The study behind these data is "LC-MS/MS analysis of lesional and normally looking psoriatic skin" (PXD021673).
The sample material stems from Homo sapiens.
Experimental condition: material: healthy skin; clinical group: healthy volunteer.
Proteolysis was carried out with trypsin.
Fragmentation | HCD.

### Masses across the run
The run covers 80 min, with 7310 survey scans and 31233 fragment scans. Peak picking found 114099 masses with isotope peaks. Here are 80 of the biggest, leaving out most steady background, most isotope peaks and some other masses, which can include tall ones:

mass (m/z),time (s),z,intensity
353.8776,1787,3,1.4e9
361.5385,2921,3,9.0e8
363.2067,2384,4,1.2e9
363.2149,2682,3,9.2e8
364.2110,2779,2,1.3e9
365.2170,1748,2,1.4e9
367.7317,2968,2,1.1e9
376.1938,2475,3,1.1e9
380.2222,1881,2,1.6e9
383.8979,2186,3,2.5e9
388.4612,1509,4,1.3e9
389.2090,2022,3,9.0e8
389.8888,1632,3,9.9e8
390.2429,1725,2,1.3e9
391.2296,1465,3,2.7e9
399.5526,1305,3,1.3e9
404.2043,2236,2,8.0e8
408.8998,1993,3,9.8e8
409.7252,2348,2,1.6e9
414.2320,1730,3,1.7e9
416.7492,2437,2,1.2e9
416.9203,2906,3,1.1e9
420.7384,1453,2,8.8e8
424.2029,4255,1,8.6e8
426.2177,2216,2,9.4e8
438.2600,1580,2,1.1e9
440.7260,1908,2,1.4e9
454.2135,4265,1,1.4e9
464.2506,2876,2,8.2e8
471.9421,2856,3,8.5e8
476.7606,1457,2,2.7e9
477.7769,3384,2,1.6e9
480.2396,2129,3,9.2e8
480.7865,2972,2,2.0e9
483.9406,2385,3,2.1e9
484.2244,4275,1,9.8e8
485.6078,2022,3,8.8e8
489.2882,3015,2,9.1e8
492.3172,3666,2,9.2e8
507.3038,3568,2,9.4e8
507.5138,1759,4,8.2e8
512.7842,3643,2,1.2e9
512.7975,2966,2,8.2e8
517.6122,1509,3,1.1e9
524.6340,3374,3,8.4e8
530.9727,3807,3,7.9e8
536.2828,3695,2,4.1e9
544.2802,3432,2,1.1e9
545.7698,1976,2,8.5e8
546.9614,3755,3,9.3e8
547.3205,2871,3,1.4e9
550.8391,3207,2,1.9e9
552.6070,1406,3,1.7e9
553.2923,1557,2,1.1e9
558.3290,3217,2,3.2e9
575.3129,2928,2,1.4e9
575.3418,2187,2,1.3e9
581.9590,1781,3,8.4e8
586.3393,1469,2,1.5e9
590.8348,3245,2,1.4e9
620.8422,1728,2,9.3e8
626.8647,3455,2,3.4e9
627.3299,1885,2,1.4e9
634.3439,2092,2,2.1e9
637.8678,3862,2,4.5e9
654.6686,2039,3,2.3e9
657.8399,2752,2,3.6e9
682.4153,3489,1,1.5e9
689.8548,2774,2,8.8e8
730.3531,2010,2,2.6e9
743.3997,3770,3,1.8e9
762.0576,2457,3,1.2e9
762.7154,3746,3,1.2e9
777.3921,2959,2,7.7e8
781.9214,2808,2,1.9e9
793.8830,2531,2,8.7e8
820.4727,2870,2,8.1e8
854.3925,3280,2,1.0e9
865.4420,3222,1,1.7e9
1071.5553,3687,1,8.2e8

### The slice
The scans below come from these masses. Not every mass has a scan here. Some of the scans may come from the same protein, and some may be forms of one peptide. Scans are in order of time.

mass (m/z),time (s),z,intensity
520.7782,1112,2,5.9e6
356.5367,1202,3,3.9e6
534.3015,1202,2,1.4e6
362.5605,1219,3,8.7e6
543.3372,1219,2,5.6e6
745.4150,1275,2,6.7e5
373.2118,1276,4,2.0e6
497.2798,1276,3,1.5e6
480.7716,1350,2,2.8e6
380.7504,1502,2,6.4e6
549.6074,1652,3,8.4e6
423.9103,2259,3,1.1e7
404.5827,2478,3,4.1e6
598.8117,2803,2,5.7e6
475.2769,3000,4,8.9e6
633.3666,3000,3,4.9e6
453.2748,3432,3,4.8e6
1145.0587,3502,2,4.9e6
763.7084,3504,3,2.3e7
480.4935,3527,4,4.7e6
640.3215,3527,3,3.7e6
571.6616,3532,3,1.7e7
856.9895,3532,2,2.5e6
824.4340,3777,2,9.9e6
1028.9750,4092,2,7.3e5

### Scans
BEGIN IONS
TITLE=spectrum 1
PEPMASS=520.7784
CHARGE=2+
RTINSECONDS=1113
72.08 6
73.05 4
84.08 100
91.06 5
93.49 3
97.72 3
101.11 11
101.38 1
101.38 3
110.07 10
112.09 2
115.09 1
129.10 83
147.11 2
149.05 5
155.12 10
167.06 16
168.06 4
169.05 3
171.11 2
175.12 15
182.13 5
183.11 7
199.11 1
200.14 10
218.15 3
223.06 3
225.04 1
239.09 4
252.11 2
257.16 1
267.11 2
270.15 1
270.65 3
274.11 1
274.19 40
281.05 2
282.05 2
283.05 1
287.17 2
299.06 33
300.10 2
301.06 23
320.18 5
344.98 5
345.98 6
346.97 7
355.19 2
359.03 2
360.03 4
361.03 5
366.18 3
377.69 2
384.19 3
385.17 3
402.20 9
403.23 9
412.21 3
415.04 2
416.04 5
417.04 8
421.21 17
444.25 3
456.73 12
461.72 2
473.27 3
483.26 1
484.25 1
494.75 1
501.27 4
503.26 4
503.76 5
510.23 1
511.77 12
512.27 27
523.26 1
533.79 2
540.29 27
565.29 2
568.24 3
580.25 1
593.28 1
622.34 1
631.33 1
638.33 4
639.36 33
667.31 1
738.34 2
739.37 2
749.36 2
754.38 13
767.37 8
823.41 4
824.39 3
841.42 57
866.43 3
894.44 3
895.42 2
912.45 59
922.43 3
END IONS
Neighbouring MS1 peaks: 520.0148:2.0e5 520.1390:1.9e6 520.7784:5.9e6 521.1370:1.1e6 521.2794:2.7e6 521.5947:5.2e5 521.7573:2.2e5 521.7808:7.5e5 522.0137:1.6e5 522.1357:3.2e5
Fragment matches: 175.12 y1 +R, 274.19 y2 +V, 403.23 y3 +E, 540.29 y4 +H, 270.65 y4^2+, 639.36 y5 +V, 320.18 y5^2+, 754.38 y6 +D, 377.69 y6^2+, 841.42 y7 +S, 421.21 y7^2+, 912.45 y8 +A, 456.73 y8^2+, 200.14 b2 +KA, 287.17 b3 +S, 402.20 b4 +D, 501.27 b5 +V, 638.33 b6 +H, 767.37 b7 +E, 384.19 b7^2+, 866.43 b8 +V, 257.16 y2-NH3, 523.26 y4-NH3, 622.34 y5-NH3, 823.41 y7-H2O, 824.39 y7-NH3, 412.21 y7-H2O^2+, 894.44 y8-H2O, 895.42 y8-NH3, 182.13 b2-H2O, 183.11 b2-NH3, 270.15 b3-NH3, 385.17 b4-NH3, 483.26 b5-H2O, 484.25 b5-NH3, 749.36 b7-H2O, 101.11 a1, 473.27 a5, 739.37 a7, 511.77 precursor-H2O^2+, 512.27 precursor-NH3^2+, 267.11 internal-HE, 274.11 internal-ASD, 366.18 internal-VHE, 72.08 immonium V, 84.08 immonium K-NH3, 110.07 immonium H, 112.09 immonium R-NH3
ID: KASDVHEVR (near certain, 99%)

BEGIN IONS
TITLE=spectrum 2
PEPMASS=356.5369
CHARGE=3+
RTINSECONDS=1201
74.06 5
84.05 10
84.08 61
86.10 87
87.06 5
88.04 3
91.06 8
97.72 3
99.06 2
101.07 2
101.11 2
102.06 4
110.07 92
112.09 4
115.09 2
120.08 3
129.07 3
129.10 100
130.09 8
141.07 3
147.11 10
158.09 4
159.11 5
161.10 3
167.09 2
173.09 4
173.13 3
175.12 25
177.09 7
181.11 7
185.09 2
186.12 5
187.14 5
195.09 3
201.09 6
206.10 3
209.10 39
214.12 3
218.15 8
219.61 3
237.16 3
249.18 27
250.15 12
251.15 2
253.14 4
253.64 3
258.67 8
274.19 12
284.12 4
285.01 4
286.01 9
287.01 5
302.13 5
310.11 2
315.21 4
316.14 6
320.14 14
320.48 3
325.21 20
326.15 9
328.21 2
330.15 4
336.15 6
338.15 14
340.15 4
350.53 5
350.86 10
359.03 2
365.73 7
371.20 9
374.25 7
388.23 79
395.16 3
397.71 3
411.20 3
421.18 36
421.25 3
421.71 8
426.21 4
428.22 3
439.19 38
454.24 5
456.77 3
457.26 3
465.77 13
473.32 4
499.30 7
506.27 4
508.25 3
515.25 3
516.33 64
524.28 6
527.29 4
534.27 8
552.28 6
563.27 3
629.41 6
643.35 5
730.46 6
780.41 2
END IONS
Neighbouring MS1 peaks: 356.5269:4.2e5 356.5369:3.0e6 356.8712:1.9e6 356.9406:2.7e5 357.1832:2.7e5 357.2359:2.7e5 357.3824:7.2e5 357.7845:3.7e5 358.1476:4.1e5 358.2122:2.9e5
Fragment matches: 175.12 y1 +R, 274.19 y2 +V, 388.23 y3 +N, 516.33 y4 +K, 258.67 y4^2+, 629.41 y5 +I, 315.21 y5^2+, 730.46 y6 +T, 365.73 y6^2+, 465.77 y8^2+ +AE, 209.10 b2 +HA, 338.15 b3 +E, 439.19 b4 +T, 552.28 b5 +I, 397.71 b7^2+ +KN, 158.09 y1-NH3, 371.20 y3-NH3, 499.30 y4-NH3, 250.15 y4-NH3^2+, 421.25 y7-H2O^2+, 456.77 y8-H2O^2+, 457.26 y8-NH3^2+, 320.14 b3-H2O, 421.18 b4-H2O, 534.27 b5-H2O, 181.11 a2, 411.20 a4, 524.28 a5, 350.53 precursor-H2O^3+, 350.86 precursor-NH3^3+, 173.09 internal-AE-CO, 186.12 internal-NV-CO, 201.09 internal-AE, 214.12 internal-NV, 284.12 internal-AET-H2O, 302.13 internal-AET, 74.06 immonium T, 84.05 immonium E-H2O, 84.08 immonium K-NH3, 86.10 immonium L/I, 87.06 immonium N, 101.11 immonium K, 102.06 immonium E, 110.07 immonium H, 112.09 immonium R-NH3
ID: HAETIKNVR (near certain, 99%)

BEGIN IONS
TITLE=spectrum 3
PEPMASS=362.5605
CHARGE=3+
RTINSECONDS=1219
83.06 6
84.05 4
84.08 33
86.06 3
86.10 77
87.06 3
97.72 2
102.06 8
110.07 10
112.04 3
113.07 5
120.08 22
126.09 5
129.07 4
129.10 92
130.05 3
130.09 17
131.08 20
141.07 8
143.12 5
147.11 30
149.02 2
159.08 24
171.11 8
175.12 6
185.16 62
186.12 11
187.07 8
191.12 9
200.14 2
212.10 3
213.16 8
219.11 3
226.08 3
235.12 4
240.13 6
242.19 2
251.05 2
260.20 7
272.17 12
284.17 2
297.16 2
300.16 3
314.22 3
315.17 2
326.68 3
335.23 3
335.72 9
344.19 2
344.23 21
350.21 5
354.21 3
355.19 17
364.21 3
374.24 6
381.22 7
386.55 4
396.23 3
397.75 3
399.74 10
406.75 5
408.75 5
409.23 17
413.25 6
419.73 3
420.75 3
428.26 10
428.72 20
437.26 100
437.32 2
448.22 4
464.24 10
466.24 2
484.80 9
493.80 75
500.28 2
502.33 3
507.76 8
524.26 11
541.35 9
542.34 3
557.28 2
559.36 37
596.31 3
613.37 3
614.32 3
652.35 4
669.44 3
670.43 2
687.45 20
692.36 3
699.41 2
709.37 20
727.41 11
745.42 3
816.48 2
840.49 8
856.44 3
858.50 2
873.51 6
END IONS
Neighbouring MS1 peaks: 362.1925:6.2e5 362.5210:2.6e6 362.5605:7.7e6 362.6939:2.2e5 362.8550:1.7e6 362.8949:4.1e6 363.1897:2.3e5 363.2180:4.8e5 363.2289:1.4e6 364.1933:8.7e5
Fragment matches: 147.11 y1 +K, 260.20 y2 +I, 374.24 y3 +N, 502.33 y4 +K, 559.36 y5 +G, 687.45 y6 +K, 344.23 y6^2+, 816.48 y7 +E, 408.75 y7^2+, 873.51 y8 +G, 437.26 y8^2+, 493.80 y9^2+ +L, 213.16 b2 +VL, 129.10 y1-H2O, 130.09 y1-NH3, 670.43 y6-NH3, 335.72 y6-NH3^2+, 399.74 y7-H2O^2+, 428.26 y8-H2O^2+, 484.80 y9-H2O^2+, 185.16 a2, 242.19 a3, 143.12 internal-LG-CO, 171.11 internal-LG, 186.12 internal-KG, 187.07 internal-GE, 297.16 internal-GEK-H2O, 314.22 internal-KGK, 315.17 internal-GEK, 413.25 internal-GKNI, 84.05 immonium E-H2O, 84.08 immonium K-NH3, 86.10 immonium L/I, 87.06 immonium N, 102.06 immonium E
ID: VLGEKGKNIK (near certain, 99%)
Probably mixed in: ASAFGKDHPR, 3+, precursor 362.52. Ions: 159.08 b2, 175.12 y1, 272.17 y2, 409.23 y3, 524.26 y4, 652.35 y5, 709.37 y6, 856.44 y7

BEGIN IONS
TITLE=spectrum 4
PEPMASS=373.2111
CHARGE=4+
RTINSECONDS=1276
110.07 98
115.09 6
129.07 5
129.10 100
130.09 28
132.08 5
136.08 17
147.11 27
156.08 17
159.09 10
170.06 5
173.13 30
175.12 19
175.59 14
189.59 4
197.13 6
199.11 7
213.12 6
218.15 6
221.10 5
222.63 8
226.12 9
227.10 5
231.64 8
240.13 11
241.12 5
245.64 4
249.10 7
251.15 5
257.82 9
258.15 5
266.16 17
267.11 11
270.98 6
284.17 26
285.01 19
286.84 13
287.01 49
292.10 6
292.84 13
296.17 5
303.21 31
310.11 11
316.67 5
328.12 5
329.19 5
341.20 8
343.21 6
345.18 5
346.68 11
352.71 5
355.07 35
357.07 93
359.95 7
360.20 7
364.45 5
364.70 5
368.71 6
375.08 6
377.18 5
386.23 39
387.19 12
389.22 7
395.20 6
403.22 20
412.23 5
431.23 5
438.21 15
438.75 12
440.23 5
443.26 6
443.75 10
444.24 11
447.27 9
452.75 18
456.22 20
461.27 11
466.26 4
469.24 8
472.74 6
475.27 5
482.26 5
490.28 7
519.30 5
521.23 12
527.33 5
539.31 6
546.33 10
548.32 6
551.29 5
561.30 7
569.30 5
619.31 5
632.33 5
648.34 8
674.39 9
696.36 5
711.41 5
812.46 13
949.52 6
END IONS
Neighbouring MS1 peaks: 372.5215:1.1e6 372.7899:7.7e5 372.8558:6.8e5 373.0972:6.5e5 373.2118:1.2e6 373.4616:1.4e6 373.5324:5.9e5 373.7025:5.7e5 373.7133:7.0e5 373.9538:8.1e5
Fragment matches: 147.11 y1 +K, 284.17 y2 +H, 456.22 y4 +GD, 569.30 y5 +I, 548.32 y10^2+, 258.15 b2 +KE, 395.20 b3 +H, 461.27 b8^2+, 129.10 y1-H2O, 130.09 y1-NH3, 266.16 y2-H2O, 438.21 y4-H2O, 551.29 y5-H2O, 539.31 y10-H2O^2+, 240.13 b2-H2O, 241.12 b2-NH3, 189.59 b3-NH3^2+, 346.68 b6-NH3^2+, 403.22 b7-NH3^2+, 452.75 b8-NH3^2+, 368.71 precursor-H2O^4+, 310.11 internal-GDH, 110.07 immonium H
ID: KEHTGRLVIGDHK (near certain, 99%)

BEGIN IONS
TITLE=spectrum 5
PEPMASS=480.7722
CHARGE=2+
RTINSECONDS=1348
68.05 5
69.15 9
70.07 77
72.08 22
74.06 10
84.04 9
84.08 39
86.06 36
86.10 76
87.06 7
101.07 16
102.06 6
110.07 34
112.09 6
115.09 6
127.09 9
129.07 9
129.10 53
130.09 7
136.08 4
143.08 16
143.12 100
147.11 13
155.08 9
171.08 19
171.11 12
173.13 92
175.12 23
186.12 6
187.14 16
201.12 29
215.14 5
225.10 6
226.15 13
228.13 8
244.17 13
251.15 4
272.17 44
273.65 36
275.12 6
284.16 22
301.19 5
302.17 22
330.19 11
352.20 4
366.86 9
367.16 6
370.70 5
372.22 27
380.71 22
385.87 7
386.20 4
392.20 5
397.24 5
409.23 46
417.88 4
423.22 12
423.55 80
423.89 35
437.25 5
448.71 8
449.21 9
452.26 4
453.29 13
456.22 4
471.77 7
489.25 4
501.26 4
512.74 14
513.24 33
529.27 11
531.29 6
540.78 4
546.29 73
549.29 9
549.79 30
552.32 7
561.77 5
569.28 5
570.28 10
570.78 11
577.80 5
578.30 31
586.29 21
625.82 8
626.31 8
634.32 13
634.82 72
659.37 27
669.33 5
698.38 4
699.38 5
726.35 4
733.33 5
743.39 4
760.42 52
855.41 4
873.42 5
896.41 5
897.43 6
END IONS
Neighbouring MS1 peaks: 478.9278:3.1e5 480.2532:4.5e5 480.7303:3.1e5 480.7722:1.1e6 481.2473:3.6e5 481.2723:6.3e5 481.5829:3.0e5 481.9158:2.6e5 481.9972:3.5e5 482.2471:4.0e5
Fragment matches: 175.12 y1 +R, 272.17 y2 +P, 409.23 y3 +H, 546.29 y4 +H, 273.65 y4^2+, 659.37 y5 +I, 330.19 y5^2+, 760.42 y6 +T, 380.71 y6^2+, 437.25 y7^2+ +L, 201.12 b2 +SL, 302.17 b3 +T, 552.32 b5 +IH, 529.27 y4-NH3, 743.39 y6-NH3, 284.16 b3-H2O, 397.24 b4-H2O, 173.13 a2, 471.77 precursor-H2O^2+, 187.14 internal-LT-CO, 215.14 internal-LT, 251.15 internal-IH, 275.12 internal-HH, 352.20 internal-TIH, 489.25 internal-TIHH, 70.07 immonium P, 74.06 immonium T, 86.10 immonium L/I, 110.07 immonium H, 112.09 immonium R-NH3
ID: SLTIHHPR (near certain, 99%)

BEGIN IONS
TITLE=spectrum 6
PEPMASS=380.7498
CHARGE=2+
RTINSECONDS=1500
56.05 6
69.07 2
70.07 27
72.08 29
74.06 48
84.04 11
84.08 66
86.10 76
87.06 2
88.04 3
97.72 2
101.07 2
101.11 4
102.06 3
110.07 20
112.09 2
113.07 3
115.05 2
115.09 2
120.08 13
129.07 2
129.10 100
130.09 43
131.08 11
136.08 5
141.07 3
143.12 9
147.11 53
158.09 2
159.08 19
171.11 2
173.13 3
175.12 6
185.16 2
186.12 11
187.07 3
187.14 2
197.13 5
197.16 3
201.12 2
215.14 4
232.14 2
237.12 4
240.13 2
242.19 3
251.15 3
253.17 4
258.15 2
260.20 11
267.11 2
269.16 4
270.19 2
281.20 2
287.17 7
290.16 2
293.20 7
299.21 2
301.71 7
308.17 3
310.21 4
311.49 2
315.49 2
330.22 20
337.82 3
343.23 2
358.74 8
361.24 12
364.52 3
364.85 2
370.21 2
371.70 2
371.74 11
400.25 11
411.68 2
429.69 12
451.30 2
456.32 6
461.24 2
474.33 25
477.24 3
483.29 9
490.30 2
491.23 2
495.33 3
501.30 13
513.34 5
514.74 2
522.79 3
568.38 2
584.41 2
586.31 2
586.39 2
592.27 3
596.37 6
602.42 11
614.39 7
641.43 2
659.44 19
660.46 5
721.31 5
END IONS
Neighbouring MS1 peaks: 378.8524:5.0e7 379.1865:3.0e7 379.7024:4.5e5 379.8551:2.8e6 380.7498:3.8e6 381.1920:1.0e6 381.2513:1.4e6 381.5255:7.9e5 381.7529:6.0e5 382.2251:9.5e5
Fragment matches: 147.11 y1 +K, 260.20 y2 +L, 361.24 y3 +T, 474.33 y4 +L, 602.42 y5 +K, 301.71 y5^2+, 659.44 y6 +G, 330.22 y6^2+, 159.08 b2 +TG, 287.17 b3 +K, 400.25 b4 +L, 501.30 b5 +T, 614.39 b6 +L, 129.10 y1-H2O, 130.09 y1-NH3, 242.19 y2-H2O, 343.23 y3-H2O, 456.32 y4-H2O, 584.41 y5-H2O, 293.20 y5-NH3^2+, 641.43 y6-H2O, 141.07 b2-H2O, 269.16 b3-H2O, 483.29 b5-H2O, 596.37 b6-H2O, 74.06 a1, 131.08 a2, 586.39 a6, 371.74 precursor-H2O^2+, 186.12 internal-GK, 187.14 internal-LT-CO, 197.13 internal-LT-H2O, 215.14 internal-LT, 299.21 internal-GKL, 84.08 immonium K-NH3, 86.10 immonium L/I, 101.11 immonium K
ID: TGKLTLK (near certain, 99%)

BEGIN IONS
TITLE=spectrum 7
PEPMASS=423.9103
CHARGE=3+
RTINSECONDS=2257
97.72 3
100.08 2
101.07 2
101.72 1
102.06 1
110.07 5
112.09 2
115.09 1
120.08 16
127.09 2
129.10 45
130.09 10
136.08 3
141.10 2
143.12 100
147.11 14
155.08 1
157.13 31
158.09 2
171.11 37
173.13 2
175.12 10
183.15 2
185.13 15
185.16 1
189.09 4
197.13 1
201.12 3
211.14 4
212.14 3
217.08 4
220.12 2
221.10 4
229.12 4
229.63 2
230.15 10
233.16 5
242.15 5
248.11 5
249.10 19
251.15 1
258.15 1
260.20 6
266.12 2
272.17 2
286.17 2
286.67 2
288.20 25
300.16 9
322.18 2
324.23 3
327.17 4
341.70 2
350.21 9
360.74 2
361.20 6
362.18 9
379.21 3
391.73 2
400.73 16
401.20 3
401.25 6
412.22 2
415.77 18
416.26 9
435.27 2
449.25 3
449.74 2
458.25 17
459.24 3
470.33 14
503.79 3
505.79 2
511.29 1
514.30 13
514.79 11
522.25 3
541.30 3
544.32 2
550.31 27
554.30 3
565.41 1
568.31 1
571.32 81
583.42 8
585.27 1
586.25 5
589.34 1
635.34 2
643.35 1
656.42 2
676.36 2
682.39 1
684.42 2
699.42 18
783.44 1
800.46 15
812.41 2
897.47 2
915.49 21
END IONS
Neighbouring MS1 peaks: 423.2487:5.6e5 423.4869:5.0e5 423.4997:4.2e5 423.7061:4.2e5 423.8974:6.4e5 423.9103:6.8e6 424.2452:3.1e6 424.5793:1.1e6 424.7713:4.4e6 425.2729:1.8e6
Fragment matches: 175.12 y1 +R, 288.20 y2 +I, 514.30 y4 +PE, 571.32 y5 +G, 699.42 y6 +K, 800.46 y7 +T, 400.73 y7^2+, 915.49 y8 +D, 458.25 y8^2+, 514.79 y9^2+ +L, 550.31 y10^2+ +A, 171.11 b2 +AV, 242.15 b3 +A, 158.09 y1-NH3, 554.30 y5-NH3, 391.73 y7-H2O^2+, 897.47 y8-H2O, 449.25 y8-H2O^2+, 505.79 y9-H2O^2+, 541.30 y10-H2O^2+, 143.12 a2, 127.09 internal-GP-CO, 155.08 internal-GP, 157.13 internal-AL-CO, 185.13 internal-AL, 189.09 internal-DT-CO, 201.12 internal-LD-CO, 212.14 internal-TK-H2O, 217.08 internal-DT, 229.12 internal-LD, 230.15 internal-TK, 300.16 internal-ALD, 412.22 internal-KGPE, 102.06 immonium E, 112.09 immonium R-NH3
ID: AVALDTKGPEIR (near certain, 99%)

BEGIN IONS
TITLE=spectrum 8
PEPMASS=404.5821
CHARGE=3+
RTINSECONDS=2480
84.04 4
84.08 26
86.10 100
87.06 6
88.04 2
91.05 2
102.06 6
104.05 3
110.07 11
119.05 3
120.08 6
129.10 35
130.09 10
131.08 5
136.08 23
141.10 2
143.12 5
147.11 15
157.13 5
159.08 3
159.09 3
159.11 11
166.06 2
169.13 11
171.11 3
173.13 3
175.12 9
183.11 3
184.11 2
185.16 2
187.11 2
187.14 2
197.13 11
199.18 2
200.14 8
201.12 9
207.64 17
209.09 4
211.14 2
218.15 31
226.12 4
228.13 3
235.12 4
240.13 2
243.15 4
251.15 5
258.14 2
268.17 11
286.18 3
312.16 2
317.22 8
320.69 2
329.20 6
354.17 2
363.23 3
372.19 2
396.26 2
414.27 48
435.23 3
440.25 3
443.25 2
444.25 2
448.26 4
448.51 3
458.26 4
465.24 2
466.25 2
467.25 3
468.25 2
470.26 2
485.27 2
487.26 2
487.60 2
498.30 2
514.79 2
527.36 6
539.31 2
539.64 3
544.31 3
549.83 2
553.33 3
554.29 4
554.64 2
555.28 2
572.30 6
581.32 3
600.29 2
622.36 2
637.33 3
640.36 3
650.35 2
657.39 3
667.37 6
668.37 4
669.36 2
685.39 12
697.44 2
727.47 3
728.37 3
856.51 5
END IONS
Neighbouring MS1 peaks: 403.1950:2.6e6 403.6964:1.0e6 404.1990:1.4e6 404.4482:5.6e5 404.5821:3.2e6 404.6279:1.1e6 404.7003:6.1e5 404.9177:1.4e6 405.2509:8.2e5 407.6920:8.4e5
Fragment matches: 147.11 y1 +K, 218.15 y2 +A, 317.22 y3 +V, 159.11 y3^2+, 414.27 y4 +P, 207.64 y4^2+, 527.36 y5 +L, 727.47 y7 +SL, 856.51 y8 +E, 286.18 y8^3+, 549.83 y10^2+ +NK, 228.13 b2 +IN, 485.27 b4 +KE, 572.30 b5 +S, 685.39 b6 +L, 129.10 y1-H2O, 130.09 y1-NH3, 201.12 y2-NH3, 396.26 y4-H2O, 468.25 b4-NH3, 554.29 b5-H2O, 667.37 b6-H2O, 200.14 a2, 544.31 a5, 657.39 a6, 143.12 internal-VA-CO, 169.13 internal-PV-CO, 171.11 internal-VA, 197.13 internal-PV, 211.14 internal-LP, 240.13 internal-KE-H2O, 243.15 internal-NK, 258.14 internal-KE, 268.17 internal-PVA, 354.17 internal-NKE-H2O, 372.19 internal-NKE, 443.25 internal-ESLL, 458.26 internal-KESL, 84.04 immonium E-H2O, 84.08 immonium K-NH3, 86.10 immonium L/I, 87.06 immonium N, 102.06 immonium E
ID: INKESLLPVAK (near certain, 99%)

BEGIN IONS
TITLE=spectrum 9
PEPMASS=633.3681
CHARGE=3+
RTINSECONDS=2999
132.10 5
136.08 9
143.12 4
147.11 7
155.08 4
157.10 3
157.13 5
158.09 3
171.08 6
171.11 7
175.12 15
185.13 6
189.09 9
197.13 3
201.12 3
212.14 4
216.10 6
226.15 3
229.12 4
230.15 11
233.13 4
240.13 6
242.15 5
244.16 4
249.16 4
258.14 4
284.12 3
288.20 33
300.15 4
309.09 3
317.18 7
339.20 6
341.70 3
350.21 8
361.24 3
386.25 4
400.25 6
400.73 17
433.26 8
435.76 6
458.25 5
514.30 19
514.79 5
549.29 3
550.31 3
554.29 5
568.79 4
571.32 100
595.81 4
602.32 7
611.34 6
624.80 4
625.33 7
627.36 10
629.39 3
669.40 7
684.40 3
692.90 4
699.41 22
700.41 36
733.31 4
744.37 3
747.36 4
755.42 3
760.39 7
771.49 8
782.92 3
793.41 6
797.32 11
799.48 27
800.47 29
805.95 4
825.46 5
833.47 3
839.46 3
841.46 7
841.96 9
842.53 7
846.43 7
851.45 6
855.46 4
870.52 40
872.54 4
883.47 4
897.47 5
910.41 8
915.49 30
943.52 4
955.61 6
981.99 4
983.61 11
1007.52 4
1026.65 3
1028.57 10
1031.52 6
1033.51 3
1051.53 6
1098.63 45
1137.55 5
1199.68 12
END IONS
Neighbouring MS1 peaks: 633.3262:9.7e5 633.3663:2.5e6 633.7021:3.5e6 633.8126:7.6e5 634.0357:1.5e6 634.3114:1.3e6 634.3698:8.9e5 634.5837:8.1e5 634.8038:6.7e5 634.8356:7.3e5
Relative to scan 7, this peptide measures about 628.37 Da heavier. Shared peaks include scan 7's y5, y6, y7, y7^2+, y8, y8^2+, y9^2+ and y10^2+. Moved by the same mass: scan 7's b2 to 799.48 (b7 here), b3 to 870.52 (b8 here).
Fragment matches: 175.12 y1 +R, 288.20 y2 +I, 514.30 y4 +PE, 571.32 y5 +G, 699.41 y6 +K, 350.21 y6^2+, 800.47 y7 +T, 400.73 y7^2+, 915.49 y8 +D, 458.25 y8^2+, 1028.57 y9 +L, 514.79 y9^2+, 550.31 y10^2+ +A, 433.26 b3 +LYR, 700.41 b6 +PVA, 799.48 b7 +V, 400.25 b7^2+, 870.52 b8 +A, 435.76 b8^2+, 983.61 b9 +L, 1098.63 b10 +D, 1199.68 b11 +T, 692.90 b13^2+ +KG, 805.95 b15^2+ +PE, 158.09 y1-NH3, 554.29 y5-NH3, 341.70 y6-NH3^2+, 897.47 y8-H2O, 249.16 a2, 771.49 a7, 955.61 a9, 627.36 precursor-H2O^3+, 143.12 internal-VA-CO, 155.08 internal-GP, 157.13 internal-AL-CO, 171.11 internal-VA, 185.13 internal-AL, 197.13 internal-PV, 201.12 internal-LD-CO, 212.14 internal-TK-H2O, 229.12 internal-LD, 230.15 internal-TK, 242.15 internal-AVA, 284.12 internal-GPE, 300.15 internal-ALD, 136.08 immonium Y
ID: LYRPVAVALDTKGPEIR (near certain, 99%)

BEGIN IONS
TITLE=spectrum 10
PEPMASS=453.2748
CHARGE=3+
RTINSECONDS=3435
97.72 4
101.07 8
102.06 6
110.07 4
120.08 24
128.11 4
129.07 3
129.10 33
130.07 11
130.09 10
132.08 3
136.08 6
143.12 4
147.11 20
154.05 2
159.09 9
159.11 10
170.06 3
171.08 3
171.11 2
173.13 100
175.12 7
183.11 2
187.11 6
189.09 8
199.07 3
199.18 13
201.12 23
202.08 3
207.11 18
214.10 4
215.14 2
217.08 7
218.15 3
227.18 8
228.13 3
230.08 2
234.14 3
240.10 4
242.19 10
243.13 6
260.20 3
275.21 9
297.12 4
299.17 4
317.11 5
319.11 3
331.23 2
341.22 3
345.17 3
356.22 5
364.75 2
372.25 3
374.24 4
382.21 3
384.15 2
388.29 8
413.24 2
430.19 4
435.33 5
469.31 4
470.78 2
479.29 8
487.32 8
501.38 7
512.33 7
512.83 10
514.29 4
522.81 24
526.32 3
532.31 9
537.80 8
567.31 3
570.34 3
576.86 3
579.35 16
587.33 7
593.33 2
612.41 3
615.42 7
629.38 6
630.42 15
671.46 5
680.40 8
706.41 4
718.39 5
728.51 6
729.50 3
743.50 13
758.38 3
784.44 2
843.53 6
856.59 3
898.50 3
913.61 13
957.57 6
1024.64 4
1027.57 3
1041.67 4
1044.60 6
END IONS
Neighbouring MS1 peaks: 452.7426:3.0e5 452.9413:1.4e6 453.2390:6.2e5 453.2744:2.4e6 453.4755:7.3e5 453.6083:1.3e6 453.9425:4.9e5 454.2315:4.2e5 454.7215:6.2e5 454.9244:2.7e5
Fragment matches: 147.11 y1 +K, 260.20 y2 +L, 374.24 y3 +N, 487.32 y4 +L, 615.42 y5 +K, 728.51 y6 +L, 364.75 y6^2+, 843.53 y7 +D, 957.57 y8 +N, 479.29 y8^2+, 1044.60 y9 +S, 522.81 y9^2+, 579.35 y10^2+ +L, 201.12 b2 +SL, 129.10 y1-H2O, 130.09 y1-NH3, 242.19 y2-H2O, 470.78 y8-NH3^2+, 1027.57 y9-NH3, 514.29 y9-NH3^2+, 570.34 y10-H2O^2+, 183.11 b2-H2O, 173.13 a2, 317.11 internal-SND, 341.22 internal-LNL, 430.19 internal-LSND
ID: SLLSNDLKLNLK (near certain, 99%)

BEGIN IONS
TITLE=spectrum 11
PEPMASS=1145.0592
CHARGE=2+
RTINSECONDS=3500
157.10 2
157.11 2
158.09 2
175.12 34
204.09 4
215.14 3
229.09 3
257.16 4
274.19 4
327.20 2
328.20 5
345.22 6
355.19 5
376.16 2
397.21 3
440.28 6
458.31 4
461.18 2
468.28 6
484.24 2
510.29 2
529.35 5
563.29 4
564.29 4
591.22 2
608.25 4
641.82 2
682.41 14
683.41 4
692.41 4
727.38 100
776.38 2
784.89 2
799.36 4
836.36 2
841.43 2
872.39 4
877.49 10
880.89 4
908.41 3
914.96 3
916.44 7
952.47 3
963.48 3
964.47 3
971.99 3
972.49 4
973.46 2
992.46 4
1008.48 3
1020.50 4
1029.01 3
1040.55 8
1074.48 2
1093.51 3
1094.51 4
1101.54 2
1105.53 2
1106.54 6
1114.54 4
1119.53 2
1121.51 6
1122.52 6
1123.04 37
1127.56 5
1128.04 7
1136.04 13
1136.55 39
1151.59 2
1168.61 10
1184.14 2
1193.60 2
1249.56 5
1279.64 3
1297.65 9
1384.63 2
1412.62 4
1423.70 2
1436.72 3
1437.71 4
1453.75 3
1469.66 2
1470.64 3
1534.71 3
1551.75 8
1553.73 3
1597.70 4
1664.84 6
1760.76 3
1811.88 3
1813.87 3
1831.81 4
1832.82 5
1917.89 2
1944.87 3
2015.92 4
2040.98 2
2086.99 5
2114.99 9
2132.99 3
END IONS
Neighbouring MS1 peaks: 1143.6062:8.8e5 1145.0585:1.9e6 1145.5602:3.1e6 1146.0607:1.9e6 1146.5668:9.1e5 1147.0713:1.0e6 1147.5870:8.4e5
Fragment matches: 175.12 y1 +R, 274.19 y2 +V, 345.22 y3 +A, 458.31 y4 +L, 529.35 y5 +A, 692.41 y6 +Y, 877.49 y8 +GQ, 1040.55 y9 +Y, 1168.61 y10 +Q, 1297.65 y11 +E, 1453.75 y12 +R, 727.38 y12^2+, 784.89 y13^2+ +D, 841.43 y14^2+ +L, 914.96 y15^2+ +F, 971.99 y16^2+ +N, 1029.01 y17^2+ +N, 1094.51 y18^2+ +M, 461.18 b4, 608.25 b5 +F, 836.36 b7 +LD, 992.46 b8 +R, 1121.51 b9 +E, 1249.56 b10 +Q, 1412.62 b11 +Y, 1469.66 b12 +G, 1597.70 b13 +Q, 799.36 b13^2+, 1760.76 b14 +Y, 880.89 b14^2+, 1831.81 b15 +A, 1944.87 b16 +L, 2015.92 b17 +A, 1008.48 b17^2+, 2114.99 b18 +V, 157.11 y1-H2O, 158.09 y1-NH3, 257.16 y2-NH3, 328.20 y3-NH3, 1151.59 y10-NH3, 1279.64 y11-H2O, 1436.72 y12-NH3, 1551.75 y13-NH3, 776.38 y13-NH3^2+, 1664.84 y14-NH3, 1811.88 y15-NH3, 963.48 y16-NH3^2+, 1020.50 y17-NH3^2+, 591.22 b5-NH3, 872.39 b14-NH3^2+, 964.47 a8, 1093.51 a9, 1384.63 a11, 2086.99 a18, 1136.04 precursor-H2O^2+, 1136.55 precursor-NH3^2+, 229.09 internal-NN, 376.16 internal-NNF, 972.49 y16^2+ isotope, 1832.82 b15 isotope
ID: TMNNFLDREQYGQYALAVR (near certain, 99%)

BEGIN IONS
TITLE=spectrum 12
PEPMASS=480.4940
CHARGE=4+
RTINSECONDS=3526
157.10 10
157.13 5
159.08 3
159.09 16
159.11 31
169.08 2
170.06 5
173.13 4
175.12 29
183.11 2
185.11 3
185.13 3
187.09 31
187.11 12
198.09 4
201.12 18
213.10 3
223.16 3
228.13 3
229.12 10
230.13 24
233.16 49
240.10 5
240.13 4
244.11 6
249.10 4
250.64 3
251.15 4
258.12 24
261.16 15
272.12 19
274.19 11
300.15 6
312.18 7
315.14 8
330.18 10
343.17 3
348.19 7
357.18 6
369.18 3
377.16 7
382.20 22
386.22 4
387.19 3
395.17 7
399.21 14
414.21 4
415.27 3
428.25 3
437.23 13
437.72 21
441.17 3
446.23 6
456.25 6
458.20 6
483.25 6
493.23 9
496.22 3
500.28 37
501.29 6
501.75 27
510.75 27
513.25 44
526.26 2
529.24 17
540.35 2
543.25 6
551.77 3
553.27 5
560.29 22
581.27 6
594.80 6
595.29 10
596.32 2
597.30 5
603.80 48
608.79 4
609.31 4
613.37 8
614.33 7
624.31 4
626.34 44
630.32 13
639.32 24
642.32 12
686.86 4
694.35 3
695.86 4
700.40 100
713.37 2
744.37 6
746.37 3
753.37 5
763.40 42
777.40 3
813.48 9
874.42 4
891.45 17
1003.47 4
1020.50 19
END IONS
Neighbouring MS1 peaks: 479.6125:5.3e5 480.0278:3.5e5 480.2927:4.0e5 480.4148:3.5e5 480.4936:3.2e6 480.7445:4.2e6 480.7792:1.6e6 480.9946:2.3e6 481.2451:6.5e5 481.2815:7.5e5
Fragment matches: 175.12 y1 +R, 639.32 y10^2+, 695.86 y11^2+ +L, 753.37 y12^2+ +D, 414.21 b3 +WLN, 529.24 b4 +D, 642.32 b5 +L, 630.32 y10-H2O^2+, 686.86 y11-H2O^2+, 744.37 y12-H2O^2+, 624.31 b5-H2O, 386.22 a3, 614.33 a5, 159.09 immonium W
ID: WLNDLLC[Carbamidomethyl]LDC[Carbamidomethyl]LNITR (very likely, 90%)

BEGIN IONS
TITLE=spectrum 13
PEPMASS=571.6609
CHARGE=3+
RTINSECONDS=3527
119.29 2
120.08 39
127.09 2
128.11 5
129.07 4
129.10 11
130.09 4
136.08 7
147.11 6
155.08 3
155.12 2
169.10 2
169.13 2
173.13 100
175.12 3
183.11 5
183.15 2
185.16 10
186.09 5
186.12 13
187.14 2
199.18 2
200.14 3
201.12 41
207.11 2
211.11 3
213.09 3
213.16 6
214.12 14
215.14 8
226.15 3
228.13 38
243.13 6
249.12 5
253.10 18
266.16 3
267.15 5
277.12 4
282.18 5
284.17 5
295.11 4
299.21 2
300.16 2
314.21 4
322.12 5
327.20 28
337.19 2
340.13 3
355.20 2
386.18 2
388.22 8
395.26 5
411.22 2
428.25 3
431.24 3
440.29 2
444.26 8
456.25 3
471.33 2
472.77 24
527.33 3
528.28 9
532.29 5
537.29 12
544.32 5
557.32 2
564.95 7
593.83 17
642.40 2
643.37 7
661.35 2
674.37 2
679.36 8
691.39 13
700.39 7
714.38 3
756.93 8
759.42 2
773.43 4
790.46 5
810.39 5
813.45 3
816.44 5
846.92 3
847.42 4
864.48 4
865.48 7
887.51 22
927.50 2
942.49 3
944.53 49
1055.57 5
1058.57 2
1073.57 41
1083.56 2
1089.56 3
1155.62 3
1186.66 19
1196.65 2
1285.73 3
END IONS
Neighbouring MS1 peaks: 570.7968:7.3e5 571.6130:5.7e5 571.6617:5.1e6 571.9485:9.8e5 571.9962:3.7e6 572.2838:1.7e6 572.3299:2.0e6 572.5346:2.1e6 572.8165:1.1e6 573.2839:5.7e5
Fragment matches: 147.11 y1 +K, 388.22 y4 +PGS, 544.32 y5 +R, 691.39 y6 +F, 790.46 y7 +V, 887.51 y8 +P, 444.26 y8^2+, 944.53 y9 +G, 472.77 y9^2+, 1073.57 y10 +E, 537.29 y10^2+, 1186.66 y11 +I, 593.83 y11^2+, 1285.73 y12 +V, 643.37 y12^2+, 700.39 y13^2+ +N, 756.93 y14^2+ +L, 201.12 b2 +TV, 314.21 b3 +L, 428.25 b4 +N, 129.10 y1-H2O, 130.09 y1-NH3, 674.37 y6-NH3, 773.43 y7-NH3, 927.50 y9-NH3, 1055.57 y10-H2O, 528.28 y10-H2O^2+, 183.11 b2-H2O, 411.22 b4-NH3, 173.13 a2, 127.09 internal-GP-CO, 155.08 internal-GP, 185.16 internal-VL-CO, 186.12 internal-NV-CO, 200.14 internal-LN-CO, 213.16 internal-VL, 214.12 internal-NV, 215.14 internal-IE-CO, 228.13 internal-LN, 243.13 internal-IE, 300.16 internal-IEG, 327.20 internal-VLN, 440.29 internal-LNVI, 456.25 internal-NVIE, 120.08 immonium F
ID: TVLNVIEGPVFRPGSK (near certain, 99%)

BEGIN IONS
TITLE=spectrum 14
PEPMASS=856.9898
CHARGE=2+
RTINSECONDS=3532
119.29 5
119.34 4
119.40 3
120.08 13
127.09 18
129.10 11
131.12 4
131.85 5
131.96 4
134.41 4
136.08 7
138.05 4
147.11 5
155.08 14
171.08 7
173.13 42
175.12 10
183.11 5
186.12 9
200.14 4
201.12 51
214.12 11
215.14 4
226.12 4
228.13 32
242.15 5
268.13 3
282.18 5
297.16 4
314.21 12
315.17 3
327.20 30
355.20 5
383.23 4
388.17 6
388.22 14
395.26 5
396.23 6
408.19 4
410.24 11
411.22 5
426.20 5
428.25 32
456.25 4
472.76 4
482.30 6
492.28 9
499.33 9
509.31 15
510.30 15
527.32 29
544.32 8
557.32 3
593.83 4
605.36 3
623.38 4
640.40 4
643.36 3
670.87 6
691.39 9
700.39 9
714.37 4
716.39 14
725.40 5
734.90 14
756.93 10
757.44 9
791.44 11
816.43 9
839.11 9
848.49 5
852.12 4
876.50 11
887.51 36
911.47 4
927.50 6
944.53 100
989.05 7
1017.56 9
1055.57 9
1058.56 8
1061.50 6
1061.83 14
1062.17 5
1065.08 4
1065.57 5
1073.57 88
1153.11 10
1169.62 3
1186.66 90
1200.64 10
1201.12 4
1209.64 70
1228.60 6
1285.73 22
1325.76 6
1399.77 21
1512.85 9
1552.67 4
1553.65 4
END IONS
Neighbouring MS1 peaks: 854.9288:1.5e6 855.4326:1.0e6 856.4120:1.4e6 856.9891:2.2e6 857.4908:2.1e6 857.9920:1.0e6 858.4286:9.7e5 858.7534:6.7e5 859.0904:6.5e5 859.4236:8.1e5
Same neutral mass as scan 13, at another charge and at about the same time. Recurring here: scan 13's y9^2+, y10, y11, y11^2+, y12, y12^2+, y13^2+ and y14^2+.
Fragment matches: 147.11 y1 +K, 388.22 y4 +PGS, 544.32 y5 +R, 691.39 y6 +F, 887.51 y8 +PV, 944.53 y9 +G, 472.76 y9^2+, 1073.57 y10 +E, 1186.66 y11 +I, 593.83 y11^2+, 1285.73 y12 +V, 643.36 y12^2+, 1399.77 y13 +N, 700.39 y13^2+, 1512.85 y14 +L, 756.93 y14^2+, 201.12 b2 +TV, 314.21 b3 +L, 428.25 b4 +N, 527.32 b5 +V, 640.40 b6 +I, 1325.76 b12, 129.10 y1-H2O, 927.50 y9-NH3, 1055.57 y10-H2O, 1169.62 y11-NH3, 183.11 b2-H2O, 410.24 b4-H2O, 411.22 b4-NH3, 509.31 b5-H2O, 510.30 b5-NH3, 173.13 a2, 499.33 a5, 127.09 internal-GP-CO, 155.08 internal-GP, 186.12 internal-NV-CO, 200.14 internal-LN-CO, 214.12 internal-NV, 228.13 internal-LN, 327.20 internal-VLN, 456.25 internal-NVIE, 120.08 immonium F
ID: TVLNVIEGPVFRPGSK (near certain, 99%)

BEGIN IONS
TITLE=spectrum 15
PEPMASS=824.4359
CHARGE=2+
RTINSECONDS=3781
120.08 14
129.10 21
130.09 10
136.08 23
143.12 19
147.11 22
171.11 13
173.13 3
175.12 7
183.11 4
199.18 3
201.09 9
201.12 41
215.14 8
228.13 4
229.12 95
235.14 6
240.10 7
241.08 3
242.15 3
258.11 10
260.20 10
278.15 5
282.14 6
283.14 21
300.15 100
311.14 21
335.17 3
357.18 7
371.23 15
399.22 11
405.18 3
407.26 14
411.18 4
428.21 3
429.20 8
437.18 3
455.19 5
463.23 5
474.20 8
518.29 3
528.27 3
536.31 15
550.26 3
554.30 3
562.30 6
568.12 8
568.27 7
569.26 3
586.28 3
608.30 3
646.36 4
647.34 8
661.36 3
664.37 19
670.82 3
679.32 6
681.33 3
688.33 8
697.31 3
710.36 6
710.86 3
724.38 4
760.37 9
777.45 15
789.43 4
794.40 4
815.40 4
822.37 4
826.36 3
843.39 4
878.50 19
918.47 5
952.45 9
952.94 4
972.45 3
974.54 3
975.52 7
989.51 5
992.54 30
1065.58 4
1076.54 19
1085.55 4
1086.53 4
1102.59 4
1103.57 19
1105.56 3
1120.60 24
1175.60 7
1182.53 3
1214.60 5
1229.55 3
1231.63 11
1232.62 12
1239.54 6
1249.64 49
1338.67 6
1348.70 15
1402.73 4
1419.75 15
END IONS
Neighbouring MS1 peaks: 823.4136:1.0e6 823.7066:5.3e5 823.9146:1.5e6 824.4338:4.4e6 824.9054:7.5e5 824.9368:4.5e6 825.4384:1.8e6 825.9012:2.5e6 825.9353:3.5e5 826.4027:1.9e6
Fragment matches: 147.11 y1 +K, 260.20 y2 +L, 407.26 y3 +F, 536.31 y4 +E, 664.37 y5 +Q, 777.45 y6 +L, 878.50 y7 +T, 992.54 y8 +N, 1120.60 y9 +Q, 1249.64 y10 +E, 1348.70 y11 +V, 1419.75 y12 +A, 229.12 b2 +VE, 300.15 b3 +A, 399.22 b4 +V, 528.27 b5 +E, 129.10 y1-H2O, 130.09 y1-NH3, 518.29 y4-H2O, 646.36 y5-H2O, 647.34 y5-NH3, 974.54 y8-H2O, 975.52 y8-NH3, 1102.59 y9-H2O, 1103.57 y9-NH3, 1231.63 y10-H2O, 1232.62 y10-NH3, 1402.73 y12-NH3, 282.14 b3-H2O, 201.12 a2, 371.23 a4, 143.12 internal-AV-CO, 171.11 internal-AV, 201.09 internal-EA, 215.14 internal-TL, 240.10 internal-EQ-H2O, 242.15 internal-LQ, 258.11 internal-EQ, 357.18 internal-VEQ, 405.18 internal-QEF, 428.21 internal-AVEQ, 429.20 internal-EAVE, 120.08 immonium F
ID: VEAVEQNTLQEFLK (near certain, 99%)

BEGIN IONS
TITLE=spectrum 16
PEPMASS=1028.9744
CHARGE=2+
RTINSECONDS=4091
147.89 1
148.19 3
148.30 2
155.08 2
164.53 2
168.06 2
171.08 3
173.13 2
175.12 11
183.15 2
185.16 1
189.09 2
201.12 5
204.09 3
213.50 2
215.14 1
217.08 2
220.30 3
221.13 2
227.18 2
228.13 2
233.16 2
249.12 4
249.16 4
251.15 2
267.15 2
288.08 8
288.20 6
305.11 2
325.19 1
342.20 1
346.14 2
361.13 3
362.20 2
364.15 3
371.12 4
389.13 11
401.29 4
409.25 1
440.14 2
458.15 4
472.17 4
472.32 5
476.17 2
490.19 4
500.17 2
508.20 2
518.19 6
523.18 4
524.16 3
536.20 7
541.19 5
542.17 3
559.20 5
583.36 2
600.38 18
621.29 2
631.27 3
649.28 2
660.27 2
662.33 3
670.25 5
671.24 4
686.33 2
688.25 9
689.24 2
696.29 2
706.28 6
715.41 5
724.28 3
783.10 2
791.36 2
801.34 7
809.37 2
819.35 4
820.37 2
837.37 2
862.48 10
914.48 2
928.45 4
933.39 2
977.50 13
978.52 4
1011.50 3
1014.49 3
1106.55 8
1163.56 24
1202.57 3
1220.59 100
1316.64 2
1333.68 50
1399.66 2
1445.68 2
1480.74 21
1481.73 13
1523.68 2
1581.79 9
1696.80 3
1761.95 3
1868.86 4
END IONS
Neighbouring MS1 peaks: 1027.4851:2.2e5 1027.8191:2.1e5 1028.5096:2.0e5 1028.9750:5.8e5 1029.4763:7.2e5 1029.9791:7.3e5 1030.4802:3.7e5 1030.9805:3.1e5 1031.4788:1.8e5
Fragment matches: 175.12 y1 +R, 288.20 y2 +L, 401.29 y3 +L, 472.32 y4 +A, 600.38 y5 +Q, 715.41 y6 +D, 862.48 y7 +F, 977.50 y8 +D, 1106.55 y9 +E, 1163.56 y10 +G, 1220.59 y11 +G, 1333.68 y12 +L, 1480.74 y13 +F, 1581.79 y14 +T, 1696.80 y15 +D, 1868.86 y17 +N[Deamidated]G, 189.09 b2 +ST, 361.13 b4 +N[Deamidated]G, 476.17 b5 +D, 724.28 b7 +TF, 837.37 b8 +L, 583.36 y5-NH3, 1316.64 y12-NH3, 171.08 b2-H2O, 458.15 b5-H2O, 559.20 b6-H2O, 819.35 b8-H2O, 933.39 b10-H2O, 217.08 internal-TN[Deamidated], 221.13 internal-TF-CO, 227.18 internal-LL, 228.13 internal-LGG, 249.12 internal-TF, 288.08 internal-N[Deamidated]GD, 346.14 internal-DTF-H2O, 362.20 internal-TFL, 364.15 internal-DTF, 389.13 internal-TN[Deamidated]GD
ID: STN[Deamidated]GDTFLGGEDFDQALLR (near certain, 98%)

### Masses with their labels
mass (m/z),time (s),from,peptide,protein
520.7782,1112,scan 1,KASDVHEVR,PKM
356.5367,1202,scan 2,HAETIKNVR,PKM
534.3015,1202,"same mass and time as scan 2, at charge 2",HAETIKNVR,PKM
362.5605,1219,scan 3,VLGEKGKNIK,PKM
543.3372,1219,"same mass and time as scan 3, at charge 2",VLGEKGKNIK,PKM
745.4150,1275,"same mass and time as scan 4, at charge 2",KEHTGRLVIGDHK,SMAP
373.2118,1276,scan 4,KEHTGRLVIGDHK,SMAP
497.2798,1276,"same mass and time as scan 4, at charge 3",KEHTGRLVIGDHK,SMAP
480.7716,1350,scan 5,SLTIHHPR,DSG1
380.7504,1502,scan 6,TGKLTLK,DSG1
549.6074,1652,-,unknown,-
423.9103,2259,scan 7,AVALDTKGPEIR,PKM
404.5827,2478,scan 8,INKESLLPVAK,UGP2
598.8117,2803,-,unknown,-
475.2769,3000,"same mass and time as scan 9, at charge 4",LYRPVAVALDTKGPEIR,PKM
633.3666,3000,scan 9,LYRPVAVALDTKGPEIR,PKM
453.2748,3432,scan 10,SLLSNDLKLNLK,IFI16
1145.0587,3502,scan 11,TMNNFLDREQYGQYALAVR,DSG1
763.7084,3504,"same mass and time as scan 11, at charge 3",TMNNFLDREQYGQYALAVR,DSG1
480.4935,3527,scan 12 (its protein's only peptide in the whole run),WLNDLLC[Carbamidomethyl]LDC[Carbamidomethyl]LNITR,NAT10 (rests on one peptide)
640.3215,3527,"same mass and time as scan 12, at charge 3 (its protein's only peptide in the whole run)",WLNDLLC[Carbamidomethyl]LDC[Carbamidomethyl]LNITR,NAT10 (rests on one peptide)
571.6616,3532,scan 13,TVLNVIEGPVFRPGSK,DSG1
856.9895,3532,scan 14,TVLNVIEGPVFRPGSK,DSG1
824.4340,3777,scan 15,VEAVEQNTLQEFLK,SH3BGRL3
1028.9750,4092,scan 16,STN[Deamidated]GDTFLGGEDFDQALLR,HSPA9

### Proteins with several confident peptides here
- Scans 1, 2, 3, 7 and 9: 5 peptides of Pyruvate kinase PKM (PKM, P14618). These scans cover residues 84-92, 104-120, 247-255 and 257-266 of its 531 residues.
- Scans 5, 6, 11, 13 and 14: 4 peptides of Desmoglein-1 (DSG1, Q02413). These scans cover residues 220-238, 375-390, 439-445 and 908-915 of its 1049 residues.